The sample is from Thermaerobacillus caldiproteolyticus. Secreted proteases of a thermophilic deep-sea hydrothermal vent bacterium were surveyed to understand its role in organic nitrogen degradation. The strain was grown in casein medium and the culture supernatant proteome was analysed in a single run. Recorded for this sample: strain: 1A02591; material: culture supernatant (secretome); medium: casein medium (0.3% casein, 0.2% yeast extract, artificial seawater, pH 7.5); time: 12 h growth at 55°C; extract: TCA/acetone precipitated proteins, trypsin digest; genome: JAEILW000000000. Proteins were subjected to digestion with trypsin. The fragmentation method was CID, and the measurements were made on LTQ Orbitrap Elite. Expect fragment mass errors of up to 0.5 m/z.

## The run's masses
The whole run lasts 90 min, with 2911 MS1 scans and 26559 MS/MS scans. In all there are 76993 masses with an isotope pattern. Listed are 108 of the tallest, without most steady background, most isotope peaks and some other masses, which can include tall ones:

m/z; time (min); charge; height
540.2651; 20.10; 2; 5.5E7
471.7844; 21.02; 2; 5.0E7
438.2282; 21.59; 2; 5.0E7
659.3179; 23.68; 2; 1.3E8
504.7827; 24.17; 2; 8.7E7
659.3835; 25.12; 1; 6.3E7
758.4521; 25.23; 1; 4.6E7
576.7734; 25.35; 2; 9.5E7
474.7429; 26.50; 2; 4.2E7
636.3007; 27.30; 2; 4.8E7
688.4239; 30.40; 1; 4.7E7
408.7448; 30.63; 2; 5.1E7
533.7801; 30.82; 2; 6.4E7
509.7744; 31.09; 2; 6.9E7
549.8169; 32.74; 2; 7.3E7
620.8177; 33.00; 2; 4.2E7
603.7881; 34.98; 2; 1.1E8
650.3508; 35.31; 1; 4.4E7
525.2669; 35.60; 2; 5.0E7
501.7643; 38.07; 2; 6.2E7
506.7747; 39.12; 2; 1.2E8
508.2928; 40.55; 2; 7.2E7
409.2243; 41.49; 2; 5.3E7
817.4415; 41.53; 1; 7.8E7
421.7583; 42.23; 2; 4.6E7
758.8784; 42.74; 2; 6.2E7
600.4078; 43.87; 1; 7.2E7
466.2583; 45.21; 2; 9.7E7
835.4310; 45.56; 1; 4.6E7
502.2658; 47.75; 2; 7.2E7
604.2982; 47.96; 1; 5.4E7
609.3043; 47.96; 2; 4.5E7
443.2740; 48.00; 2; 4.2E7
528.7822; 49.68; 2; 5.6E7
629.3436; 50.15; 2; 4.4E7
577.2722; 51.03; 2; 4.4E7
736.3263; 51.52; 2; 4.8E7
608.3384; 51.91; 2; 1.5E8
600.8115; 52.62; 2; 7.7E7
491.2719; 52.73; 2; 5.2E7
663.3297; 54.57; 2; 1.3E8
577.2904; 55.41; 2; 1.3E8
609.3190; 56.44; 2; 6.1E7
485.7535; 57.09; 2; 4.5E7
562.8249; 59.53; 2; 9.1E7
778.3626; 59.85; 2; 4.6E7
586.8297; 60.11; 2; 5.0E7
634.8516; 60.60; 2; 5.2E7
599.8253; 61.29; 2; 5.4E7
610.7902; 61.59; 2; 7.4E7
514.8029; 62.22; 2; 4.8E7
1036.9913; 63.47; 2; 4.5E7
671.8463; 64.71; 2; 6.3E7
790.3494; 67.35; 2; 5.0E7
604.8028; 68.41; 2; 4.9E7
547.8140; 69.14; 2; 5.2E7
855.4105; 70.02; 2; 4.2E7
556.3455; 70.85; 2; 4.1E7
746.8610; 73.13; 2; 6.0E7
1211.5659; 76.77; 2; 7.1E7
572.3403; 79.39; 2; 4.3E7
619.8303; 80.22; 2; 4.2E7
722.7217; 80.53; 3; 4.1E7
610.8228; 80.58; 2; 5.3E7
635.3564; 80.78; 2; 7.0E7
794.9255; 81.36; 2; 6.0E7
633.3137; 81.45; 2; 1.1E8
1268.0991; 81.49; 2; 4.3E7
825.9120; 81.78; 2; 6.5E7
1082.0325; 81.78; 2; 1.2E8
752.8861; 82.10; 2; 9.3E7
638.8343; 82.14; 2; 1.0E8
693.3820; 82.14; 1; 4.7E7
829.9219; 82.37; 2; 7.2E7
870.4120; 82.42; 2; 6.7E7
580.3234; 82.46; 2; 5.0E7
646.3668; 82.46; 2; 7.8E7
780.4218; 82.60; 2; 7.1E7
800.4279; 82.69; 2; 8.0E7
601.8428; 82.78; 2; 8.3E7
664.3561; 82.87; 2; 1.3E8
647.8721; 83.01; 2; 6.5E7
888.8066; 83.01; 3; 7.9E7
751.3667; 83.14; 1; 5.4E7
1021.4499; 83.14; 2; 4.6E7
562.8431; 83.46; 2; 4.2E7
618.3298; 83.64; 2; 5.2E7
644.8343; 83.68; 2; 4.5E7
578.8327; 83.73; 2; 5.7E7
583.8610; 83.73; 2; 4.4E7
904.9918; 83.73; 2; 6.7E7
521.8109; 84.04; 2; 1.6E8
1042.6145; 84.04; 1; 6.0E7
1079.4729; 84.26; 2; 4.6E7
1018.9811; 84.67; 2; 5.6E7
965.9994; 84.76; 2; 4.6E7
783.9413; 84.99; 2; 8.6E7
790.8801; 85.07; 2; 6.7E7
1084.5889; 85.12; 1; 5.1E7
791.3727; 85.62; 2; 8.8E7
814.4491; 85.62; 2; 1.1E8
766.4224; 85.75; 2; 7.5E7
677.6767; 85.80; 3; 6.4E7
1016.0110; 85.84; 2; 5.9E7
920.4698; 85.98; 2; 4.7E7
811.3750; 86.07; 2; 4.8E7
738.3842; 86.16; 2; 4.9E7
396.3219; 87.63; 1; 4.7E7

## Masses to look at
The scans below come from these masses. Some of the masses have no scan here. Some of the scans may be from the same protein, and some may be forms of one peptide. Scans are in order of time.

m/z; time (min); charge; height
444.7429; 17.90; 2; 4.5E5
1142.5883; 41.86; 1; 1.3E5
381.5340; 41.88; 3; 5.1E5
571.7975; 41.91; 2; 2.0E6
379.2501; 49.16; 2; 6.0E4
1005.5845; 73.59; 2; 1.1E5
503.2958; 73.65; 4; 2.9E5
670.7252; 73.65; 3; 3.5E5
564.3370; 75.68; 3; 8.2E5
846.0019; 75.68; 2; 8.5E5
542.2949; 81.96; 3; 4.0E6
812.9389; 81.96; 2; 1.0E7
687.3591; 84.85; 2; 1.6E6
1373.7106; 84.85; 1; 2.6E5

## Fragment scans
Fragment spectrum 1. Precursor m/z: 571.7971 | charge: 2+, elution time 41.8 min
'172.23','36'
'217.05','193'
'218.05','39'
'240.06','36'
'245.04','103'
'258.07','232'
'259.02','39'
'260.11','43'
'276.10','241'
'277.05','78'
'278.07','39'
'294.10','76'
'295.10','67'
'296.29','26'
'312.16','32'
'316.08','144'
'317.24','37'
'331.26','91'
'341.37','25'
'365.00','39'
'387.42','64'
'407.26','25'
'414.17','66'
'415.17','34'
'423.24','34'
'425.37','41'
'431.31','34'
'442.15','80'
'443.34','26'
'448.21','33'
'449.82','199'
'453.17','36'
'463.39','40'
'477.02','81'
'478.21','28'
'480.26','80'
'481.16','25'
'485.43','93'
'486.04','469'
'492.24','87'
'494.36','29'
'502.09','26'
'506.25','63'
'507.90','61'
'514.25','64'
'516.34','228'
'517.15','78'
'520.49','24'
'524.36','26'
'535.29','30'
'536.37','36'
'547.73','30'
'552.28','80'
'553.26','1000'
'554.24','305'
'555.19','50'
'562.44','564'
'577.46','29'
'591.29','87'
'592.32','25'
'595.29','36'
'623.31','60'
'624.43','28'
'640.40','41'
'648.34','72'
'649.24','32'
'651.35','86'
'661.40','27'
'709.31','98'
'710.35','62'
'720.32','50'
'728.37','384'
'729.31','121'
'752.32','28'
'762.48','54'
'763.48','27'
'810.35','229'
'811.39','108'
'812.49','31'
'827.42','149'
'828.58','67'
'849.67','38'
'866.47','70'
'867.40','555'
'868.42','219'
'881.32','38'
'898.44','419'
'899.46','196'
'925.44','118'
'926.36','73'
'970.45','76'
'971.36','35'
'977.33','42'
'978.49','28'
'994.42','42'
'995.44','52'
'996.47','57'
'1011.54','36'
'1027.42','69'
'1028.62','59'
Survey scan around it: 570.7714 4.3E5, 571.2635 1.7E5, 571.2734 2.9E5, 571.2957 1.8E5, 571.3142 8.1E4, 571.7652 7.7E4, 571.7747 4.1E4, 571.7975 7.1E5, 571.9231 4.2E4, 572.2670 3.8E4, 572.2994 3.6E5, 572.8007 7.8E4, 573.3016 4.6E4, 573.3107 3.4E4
Likeliest peptide: MIAVHVTDEK
Estimated probability: 99%
From: Peptide deformylase (def, A0A7V9Z562, Thermaerobacillus caldiproteolyticus)
What each peak is: 276.10 is y2, 492.24 is y4, 591.29 is y5, 728.37 is y6, 827.42 is y7, 898.44 is y8, 449.82 is y8++, 1011.54 is y9, 245.04 is b2, 316.08 is b3, 552.28 is b5, 651.35 is b6, 752.32 is b7, 867.40 is b8, 996.47 is b9, 258.07 is y2-H2O, 810.35 is y7-NH3, 217.05 is a2, 562.44 is precursor-H2O++, 592.32 is y5 13C, 729.31 is y6 13C, 811.39 is y7-NH3 13C, 828.58 is y7 13C, 868.42 is b8 13C, 899.46 is y8 13C

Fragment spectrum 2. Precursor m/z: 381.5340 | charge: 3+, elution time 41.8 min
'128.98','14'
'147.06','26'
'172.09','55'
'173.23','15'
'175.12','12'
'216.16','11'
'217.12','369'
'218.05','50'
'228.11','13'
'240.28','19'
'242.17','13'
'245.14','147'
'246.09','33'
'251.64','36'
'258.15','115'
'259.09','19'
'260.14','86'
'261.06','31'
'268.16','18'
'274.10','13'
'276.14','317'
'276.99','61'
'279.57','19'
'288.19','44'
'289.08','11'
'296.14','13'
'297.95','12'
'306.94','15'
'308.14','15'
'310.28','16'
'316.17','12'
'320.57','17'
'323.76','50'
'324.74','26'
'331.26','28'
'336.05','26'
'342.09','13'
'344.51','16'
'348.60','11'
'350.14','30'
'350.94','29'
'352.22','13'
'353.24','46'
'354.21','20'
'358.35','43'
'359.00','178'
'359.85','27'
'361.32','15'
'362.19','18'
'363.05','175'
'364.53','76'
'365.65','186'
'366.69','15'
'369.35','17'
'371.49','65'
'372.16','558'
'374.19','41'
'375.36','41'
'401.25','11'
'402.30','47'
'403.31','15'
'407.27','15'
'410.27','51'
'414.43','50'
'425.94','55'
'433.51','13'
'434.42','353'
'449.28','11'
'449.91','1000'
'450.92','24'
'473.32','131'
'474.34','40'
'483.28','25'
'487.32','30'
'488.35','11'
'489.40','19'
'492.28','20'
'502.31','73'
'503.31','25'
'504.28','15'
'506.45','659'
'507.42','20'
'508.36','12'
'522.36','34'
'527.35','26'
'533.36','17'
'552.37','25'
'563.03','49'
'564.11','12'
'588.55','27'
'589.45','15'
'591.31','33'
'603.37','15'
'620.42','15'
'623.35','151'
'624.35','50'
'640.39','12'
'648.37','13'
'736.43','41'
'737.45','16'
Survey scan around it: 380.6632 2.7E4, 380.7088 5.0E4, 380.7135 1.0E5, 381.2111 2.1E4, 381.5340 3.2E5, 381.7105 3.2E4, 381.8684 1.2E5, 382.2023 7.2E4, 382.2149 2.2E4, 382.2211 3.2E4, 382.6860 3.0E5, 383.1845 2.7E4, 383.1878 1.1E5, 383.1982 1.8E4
Same neutral mass as scan 1, at another charge and at about the same time. The peaks in common include that scan's b2, b5, y2, y4, y5 and y8++.
Likeliest peptide: MIAVHVTDEK
Estimated probability: 99%
From: Peptide deformylase (def, A0A7V9Z562, Thermaerobacillus caldiproteolyticus)
What each peak is: 147.06 is y1, 276.14 is y2, 492.28 is y4, 591.31 is y5, 449.91 is y8++, 506.45 is y9++, 245.14 is b2, 552.37 is b5, 434.42 is b8++, 258.15 is y2-H2O, 217.12 is a2, 288.19 is a3

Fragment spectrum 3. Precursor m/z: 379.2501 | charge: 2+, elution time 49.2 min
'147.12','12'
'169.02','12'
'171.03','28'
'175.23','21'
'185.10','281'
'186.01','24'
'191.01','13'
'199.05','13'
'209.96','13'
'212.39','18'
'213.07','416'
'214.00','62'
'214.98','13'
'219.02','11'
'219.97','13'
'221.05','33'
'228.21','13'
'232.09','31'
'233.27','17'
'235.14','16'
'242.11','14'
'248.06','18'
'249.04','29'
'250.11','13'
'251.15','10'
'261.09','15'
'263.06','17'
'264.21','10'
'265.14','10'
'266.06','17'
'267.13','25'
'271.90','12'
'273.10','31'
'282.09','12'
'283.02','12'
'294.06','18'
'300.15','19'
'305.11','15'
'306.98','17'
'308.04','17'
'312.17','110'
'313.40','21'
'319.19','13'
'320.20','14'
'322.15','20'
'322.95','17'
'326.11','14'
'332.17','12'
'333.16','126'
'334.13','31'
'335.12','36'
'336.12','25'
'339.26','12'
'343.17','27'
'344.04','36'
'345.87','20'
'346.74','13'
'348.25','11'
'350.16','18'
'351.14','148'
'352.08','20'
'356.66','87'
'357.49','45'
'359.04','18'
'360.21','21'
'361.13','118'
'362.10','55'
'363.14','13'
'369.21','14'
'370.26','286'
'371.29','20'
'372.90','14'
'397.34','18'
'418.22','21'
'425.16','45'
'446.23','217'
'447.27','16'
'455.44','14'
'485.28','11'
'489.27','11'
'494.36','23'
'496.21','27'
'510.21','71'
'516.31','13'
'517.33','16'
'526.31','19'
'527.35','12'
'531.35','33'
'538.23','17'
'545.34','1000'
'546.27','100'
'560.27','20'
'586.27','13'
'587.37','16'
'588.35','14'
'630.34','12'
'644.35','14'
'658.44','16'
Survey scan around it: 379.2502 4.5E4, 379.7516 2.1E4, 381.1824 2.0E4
Likeliest peptide: VIVLTGR
Estimated probability: 99%
From: Enoyl-CoA hydratase (HNR31_001945, A0A7V9Z6W1, Thermaerobacillus caldiproteolyticus)
What each peak is: 232.09 is y2, 333.16 is y3, 446.23 is y4, 545.34 is y5, 273.10 is y5++, 213.07 is b2, 312.17 is b3, 185.10 is a2, 370.26 is precursor-H2O++, 447.27 is y4 13C, 546.27 is y5 13C

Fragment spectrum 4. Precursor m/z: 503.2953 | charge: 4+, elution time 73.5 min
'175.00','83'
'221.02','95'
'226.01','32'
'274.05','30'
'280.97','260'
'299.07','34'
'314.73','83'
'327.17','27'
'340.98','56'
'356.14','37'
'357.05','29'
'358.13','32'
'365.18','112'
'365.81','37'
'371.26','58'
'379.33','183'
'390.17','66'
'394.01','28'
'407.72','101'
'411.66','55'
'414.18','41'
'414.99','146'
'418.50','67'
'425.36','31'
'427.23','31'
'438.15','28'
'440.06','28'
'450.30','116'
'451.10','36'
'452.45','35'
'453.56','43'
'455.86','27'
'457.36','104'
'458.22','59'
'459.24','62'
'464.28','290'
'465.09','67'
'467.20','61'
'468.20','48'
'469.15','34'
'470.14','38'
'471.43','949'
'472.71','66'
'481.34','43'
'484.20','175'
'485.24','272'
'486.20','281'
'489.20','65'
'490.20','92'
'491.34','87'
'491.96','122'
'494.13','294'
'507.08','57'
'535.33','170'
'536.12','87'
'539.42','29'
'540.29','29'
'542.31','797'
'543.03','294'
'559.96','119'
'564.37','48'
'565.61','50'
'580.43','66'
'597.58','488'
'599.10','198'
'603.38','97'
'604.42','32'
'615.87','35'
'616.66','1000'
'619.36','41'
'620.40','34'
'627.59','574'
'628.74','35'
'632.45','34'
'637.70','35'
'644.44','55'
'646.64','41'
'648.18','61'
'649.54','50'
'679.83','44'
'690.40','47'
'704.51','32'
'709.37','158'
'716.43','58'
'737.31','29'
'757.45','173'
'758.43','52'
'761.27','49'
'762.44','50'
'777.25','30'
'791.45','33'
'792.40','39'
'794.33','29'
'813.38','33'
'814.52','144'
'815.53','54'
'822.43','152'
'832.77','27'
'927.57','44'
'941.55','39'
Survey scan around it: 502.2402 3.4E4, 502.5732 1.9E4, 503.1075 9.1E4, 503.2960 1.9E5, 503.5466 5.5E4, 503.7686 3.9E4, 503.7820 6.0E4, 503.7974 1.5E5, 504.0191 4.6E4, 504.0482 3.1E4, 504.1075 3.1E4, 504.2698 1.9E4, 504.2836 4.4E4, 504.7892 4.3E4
Likeliest peptide: YGLRPGIGLAAPQINVSKR
Estimated probability: 99%
From: Peptide deformylase (def, A0A7V9Z562, Thermaerobacillus caldiproteolyticus)
What each peak is: 175.00 is y1, 390.17 is y3, 603.38 is y5, 716.43 is y6, 941.55 is y8, 471.43 is y8++, 542.31 is y10++, 599.10 is y11++, 627.59 is y12++, 559.96 is y16+++, 597.58 is y17+++, 616.66 is y18+++, 221.02 is b2, 490.20 is b4, 644.44 is b6, 757.45 is b7, 379.33 is b7++, 814.52 is b8, 407.72 is b8++, 927.57 is b9, 464.28 is b9++, 535.33 is b11++, 604.42 is y5 13C, 758.43 is b7 13C, 815.53 is b8 13C

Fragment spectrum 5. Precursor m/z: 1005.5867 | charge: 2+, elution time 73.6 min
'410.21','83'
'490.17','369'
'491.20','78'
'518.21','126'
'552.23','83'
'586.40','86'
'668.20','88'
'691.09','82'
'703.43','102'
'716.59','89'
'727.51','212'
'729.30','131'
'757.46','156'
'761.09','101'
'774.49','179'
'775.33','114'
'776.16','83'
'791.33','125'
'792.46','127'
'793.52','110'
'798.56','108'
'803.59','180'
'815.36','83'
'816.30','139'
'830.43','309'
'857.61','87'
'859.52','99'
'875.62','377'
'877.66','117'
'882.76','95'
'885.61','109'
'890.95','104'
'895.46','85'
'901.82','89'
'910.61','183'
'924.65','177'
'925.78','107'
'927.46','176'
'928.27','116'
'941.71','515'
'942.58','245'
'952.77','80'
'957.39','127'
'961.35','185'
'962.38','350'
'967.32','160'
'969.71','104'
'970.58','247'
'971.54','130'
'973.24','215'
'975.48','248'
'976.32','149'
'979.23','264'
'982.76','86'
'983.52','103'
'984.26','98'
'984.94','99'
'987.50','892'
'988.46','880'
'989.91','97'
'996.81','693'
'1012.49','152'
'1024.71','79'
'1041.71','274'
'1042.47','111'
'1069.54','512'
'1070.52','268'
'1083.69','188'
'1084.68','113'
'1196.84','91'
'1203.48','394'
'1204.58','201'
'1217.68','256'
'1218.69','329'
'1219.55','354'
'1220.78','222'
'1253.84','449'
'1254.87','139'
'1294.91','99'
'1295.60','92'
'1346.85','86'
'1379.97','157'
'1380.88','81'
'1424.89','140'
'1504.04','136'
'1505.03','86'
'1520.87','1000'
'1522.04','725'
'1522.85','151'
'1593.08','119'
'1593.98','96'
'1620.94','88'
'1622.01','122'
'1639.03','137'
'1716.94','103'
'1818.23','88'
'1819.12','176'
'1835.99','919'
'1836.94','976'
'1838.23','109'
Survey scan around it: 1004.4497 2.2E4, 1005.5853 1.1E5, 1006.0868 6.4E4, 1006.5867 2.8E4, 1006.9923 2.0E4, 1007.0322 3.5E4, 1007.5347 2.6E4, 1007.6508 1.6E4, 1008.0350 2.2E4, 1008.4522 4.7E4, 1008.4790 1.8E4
The same neutral mass as scan 4, at another charge and at about the same time. Recurring here: scan 4's b4, b7, b9, y6 and y8.
Likeliest peptide: YGLRPGIGLAAPQINVSKR
Estimated probability: 99%
From: Peptide deformylase (def, A0A7V9Z562, Thermaerobacillus caldiproteolyticus)
What each peak is: 716.59 is y6, 941.71 is y8, 1012.49 is y9, 1083.69 is y10, 1196.84 is y11, 1253.84 is y12, 1520.87 is y15, 761.09 is y15++, 490.17 is b4, 757.46 is b7, 927.46 is b9, 1069.54 is b11, 1620.94 is b16, 1835.99 is b18, 586.40 is y5-NH3, 996.81 is precursor-H2O++, 491.20 is b4 13C, 928.27 is b9 13C, 942.58 is y8 13C, 1070.52 is b11 13C, 1084.68 is y10 13C, 1254.87 is y12 13C, 1522.04 is y15 13C, 1836.94 is b18 13C

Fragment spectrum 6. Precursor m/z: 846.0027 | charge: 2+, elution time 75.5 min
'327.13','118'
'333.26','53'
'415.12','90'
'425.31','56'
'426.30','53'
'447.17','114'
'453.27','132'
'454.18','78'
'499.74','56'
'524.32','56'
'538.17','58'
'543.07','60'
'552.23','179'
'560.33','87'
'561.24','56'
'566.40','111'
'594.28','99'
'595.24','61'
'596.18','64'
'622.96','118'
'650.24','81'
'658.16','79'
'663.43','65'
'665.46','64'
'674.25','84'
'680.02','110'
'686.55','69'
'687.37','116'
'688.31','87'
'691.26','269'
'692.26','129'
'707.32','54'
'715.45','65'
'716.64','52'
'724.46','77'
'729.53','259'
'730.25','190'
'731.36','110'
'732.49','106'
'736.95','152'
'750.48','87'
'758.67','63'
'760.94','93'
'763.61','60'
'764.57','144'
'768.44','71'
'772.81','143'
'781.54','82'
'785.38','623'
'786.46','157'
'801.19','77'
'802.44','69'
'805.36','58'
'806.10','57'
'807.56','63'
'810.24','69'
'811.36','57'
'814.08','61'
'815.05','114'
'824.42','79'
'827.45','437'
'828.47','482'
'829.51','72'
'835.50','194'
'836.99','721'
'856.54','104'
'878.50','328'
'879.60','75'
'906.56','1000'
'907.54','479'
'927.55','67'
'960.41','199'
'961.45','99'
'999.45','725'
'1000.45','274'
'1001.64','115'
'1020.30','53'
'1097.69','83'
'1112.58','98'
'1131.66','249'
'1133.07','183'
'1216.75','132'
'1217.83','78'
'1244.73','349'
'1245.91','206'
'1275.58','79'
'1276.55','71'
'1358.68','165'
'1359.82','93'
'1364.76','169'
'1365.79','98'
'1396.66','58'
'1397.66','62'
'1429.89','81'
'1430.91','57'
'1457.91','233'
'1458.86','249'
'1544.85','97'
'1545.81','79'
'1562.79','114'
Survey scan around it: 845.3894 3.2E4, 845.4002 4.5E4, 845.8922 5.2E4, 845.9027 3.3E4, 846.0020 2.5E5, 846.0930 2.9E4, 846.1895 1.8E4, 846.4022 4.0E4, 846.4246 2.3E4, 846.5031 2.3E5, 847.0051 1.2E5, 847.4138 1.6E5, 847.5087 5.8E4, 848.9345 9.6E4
Likeliest peptide: GLRPGIGLAAPQINVSK
Estimated probability: 99%
From: Peptide deformylase (def, A0A7V9Z562, Thermaerobacillus caldiproteolyticus)
What each peak is: 333.26 is y3, 447.17 is y4, 560.33 is y5, 785.38 is y7, 856.54 is y8, 927.55 is y9, 1097.69 is y11, 1364.76 is y14, 760.94 is y15++, 327.13 is b3, 594.28 is b6, 835.50 is b9, 906.56 is b10, 1131.66 is b12, 1244.73 is b13, 622.96 is b13++, 1358.68 is b14, 680.02 is b14++, 1457.91 is b15, 729.53 is b15++, 1544.85 is b16, 768.44 is y7-NH3, 453.27 is a5, 566.40 is a6, 807.56 is a9, 878.50 is a10, 1216.75 is a13, 1429.89 is a15, 836.99 is precursor-H2O++, 786.46 is y7 13C, 907.54 is b10 13C, 1245.91 is b13 13C, 1359.82 is b14 13C, 1365.79 is y14 13C, 1458.86 is b15 13C, 1545.81 is b16 13C

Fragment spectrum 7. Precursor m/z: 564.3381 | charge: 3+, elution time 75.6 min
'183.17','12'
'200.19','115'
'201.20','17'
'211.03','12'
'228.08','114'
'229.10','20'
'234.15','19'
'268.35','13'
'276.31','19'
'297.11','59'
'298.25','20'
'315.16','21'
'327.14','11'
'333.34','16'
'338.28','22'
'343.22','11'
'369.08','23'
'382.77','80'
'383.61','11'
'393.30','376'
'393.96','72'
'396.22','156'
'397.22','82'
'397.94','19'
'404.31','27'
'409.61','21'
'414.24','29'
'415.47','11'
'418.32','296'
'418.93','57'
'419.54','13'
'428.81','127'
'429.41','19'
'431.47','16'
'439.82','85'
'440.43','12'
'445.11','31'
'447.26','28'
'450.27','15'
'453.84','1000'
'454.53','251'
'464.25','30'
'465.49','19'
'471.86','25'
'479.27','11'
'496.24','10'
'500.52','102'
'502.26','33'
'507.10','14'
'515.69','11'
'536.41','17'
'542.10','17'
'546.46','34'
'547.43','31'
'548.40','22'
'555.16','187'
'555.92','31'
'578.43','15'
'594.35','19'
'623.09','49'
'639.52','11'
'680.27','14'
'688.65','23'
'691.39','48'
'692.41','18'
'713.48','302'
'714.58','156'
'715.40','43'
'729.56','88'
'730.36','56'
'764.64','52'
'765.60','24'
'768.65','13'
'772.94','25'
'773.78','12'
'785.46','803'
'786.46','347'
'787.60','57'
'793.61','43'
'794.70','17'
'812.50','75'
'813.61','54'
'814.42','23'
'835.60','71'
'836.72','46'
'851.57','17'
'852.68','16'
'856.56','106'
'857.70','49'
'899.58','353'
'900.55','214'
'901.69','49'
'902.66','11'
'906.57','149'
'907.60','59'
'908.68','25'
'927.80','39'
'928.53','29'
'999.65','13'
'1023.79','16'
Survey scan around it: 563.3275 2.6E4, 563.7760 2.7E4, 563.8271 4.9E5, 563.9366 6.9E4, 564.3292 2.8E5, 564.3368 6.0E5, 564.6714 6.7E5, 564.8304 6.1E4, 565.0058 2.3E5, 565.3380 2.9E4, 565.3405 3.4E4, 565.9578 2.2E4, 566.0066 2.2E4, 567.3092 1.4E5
The same neutral mass as scan 6, in a different charge state and at about the same time. Recurring here: scan 6's b9, b10, b13++, b15++, y4, y7 and y8.
Likeliest peptide: GLRPGIGLAAPQINVSK
Estimated probability: 99%
From: Peptide deformylase (def, A0A7V9Z562, Thermaerobacillus caldiproteolyticus)
What each peak is: 447.26 is y4, 785.46 is y7, 393.30 is y7++, 856.56 is y8, 428.81 is y8++, 382.77 is b8++, 835.60 is b9, 418.32 is b9++, 906.57 is b10, 453.84 is b10++, 623.09 is b13++, 729.56 is b15++, 772.94 is b16++, 396.22 is a4, 786.46 is y7 13C, 836.72 is b9 13C, 857.70 is y8 13C, 907.60 is b10 13C

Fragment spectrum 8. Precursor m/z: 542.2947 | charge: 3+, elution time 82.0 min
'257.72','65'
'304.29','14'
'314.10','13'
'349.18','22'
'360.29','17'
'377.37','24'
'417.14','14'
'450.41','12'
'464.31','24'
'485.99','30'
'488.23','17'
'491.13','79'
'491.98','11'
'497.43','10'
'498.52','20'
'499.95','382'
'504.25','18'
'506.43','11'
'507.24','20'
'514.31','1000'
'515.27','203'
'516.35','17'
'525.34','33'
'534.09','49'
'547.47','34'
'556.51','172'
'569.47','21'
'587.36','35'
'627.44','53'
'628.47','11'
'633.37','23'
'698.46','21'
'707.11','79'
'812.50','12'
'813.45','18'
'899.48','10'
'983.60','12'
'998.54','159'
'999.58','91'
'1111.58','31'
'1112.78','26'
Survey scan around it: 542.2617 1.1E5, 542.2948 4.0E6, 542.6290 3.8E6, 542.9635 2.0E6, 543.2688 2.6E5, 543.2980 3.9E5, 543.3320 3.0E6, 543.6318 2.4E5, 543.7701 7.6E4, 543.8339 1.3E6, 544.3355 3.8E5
Likeliest peptide: DPFKVPENAIPIER
Estimated probability: 99%
From: Peptide deformylase (def, A0A7V9Z562, Thermaerobacillus caldiproteolyticus)
What each peak is: 514.31 is y4, 257.72 is y4++, 627.44 is y5, 698.46 is y6, 812.50 is y7, 633.37 is y11++, 707.11 is y12++, 587.36 is b5, 813.45 is b7, 464.31 is b8++, 998.54 is b9, 499.95 is b9++, 1111.58 is b10, 556.51 is b10++, 547.47 is b10-H2O++, 515.27 is y4 13C, 628.47 is y5 13C, 999.58 is b9 13C

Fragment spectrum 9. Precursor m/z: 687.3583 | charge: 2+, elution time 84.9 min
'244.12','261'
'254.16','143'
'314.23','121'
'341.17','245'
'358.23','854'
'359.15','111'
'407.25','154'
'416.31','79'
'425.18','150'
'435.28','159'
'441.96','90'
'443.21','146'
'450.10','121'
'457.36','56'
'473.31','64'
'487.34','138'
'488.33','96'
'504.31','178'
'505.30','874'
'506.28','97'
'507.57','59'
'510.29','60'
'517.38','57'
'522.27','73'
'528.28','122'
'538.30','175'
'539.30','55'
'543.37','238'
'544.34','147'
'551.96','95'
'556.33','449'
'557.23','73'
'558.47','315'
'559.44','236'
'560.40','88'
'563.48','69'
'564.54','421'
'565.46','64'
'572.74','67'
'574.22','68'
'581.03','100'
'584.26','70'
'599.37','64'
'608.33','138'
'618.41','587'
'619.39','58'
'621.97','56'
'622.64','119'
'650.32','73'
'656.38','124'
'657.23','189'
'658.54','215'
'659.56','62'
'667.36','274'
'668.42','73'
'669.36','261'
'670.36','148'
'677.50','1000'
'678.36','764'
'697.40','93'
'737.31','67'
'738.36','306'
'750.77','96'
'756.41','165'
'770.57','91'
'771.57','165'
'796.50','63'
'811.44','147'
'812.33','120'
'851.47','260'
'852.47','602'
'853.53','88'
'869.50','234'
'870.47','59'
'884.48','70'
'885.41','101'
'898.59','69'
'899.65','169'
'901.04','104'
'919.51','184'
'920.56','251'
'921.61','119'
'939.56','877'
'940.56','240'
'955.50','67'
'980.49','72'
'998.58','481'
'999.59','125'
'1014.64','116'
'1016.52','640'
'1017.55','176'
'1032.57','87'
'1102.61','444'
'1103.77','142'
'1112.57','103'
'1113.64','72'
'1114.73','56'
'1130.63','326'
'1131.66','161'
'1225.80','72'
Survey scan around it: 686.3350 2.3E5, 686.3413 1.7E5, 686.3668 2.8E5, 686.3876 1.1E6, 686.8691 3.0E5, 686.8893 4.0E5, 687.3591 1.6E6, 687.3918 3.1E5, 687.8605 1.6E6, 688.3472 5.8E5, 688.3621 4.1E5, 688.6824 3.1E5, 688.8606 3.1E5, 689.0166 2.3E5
Likeliest peptide: GTLYSYALFNPK
Estimated probability: 99%
From: Peptide deformylase (def, A0A7V9Z562, Thermaerobacillus caldiproteolyticus)
What each peak is: 358.23 is y3, 505.30 is y4, 618.41 is y5, 852.47 is y7, 939.56 is y8, 1102.61 is y9, 551.96 is y9++, 608.33 is y10++, 435.28 is b4, 522.27 is b5, 756.41 is b7, 869.50 is b8, 1016.52 is b9, 1130.63 is b10, 341.17 is y3-NH3, 487.34 is y4-H2O, 599.37 is y10-H2O++, 254.16 is b3-H2O, 504.31 is b5-H2O, 667.36 is b6-H2O, 738.36 is b7-H2O, 851.47 is b8-H2O, 998.58 is b9-H2O, 1112.57 is b10-H2O, 407.25 is a4, 244.12 is y2 or a3, 359.15 is y3 13C, 506.28 is y4 13C, 619.39 is y5 13C, 668.42 is b6-H2O 13C, 853.53 is y7 13C, 870.47 is b8 13C, 940.56 is y8 13C, 999.59 is b9-H2O 13C, 1017.55 is b9 13C, 1103.77 is y9 13C, 1131.66 is b10 13C

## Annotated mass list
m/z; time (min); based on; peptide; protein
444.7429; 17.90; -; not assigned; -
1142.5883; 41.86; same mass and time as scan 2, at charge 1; MIAVHVTDEK; def
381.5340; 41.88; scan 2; MIAVHVTDEK; def
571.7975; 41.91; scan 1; MIAVHVTDEK; def
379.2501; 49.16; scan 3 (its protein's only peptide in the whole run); VIVLTGR; Enoyl-CoA hydratase (A0A7V9Z6W1) (rests on one peptide)
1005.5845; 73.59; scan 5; YGLRPGIGLAAPQINVSKR; def
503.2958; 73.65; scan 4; YGLRPGIGLAAPQINVSKR; def
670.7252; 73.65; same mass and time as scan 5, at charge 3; YGLRPGIGLAAPQINVSKR; def
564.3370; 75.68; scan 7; GLRPGIGLAAPQINVSK; def
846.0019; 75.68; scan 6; GLRPGIGLAAPQINVSK; def
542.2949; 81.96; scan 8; DPFKVPENAIPIER; def
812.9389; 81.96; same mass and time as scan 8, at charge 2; DPFKVPENAIPIER; def
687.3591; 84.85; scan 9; GTLYSYALFNPK; def
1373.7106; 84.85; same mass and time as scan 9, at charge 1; GTLYSYALFNPK; def

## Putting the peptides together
- Scans 1, 2, 4, 5, 6, 7, 8 and 9: 5 peptides of Peptide deformylase (def, A0A7V9Z562, Thermaerobacillus caldiproteolyticus). These scans cover residues 53-93 and 171-184 of its 184 residues.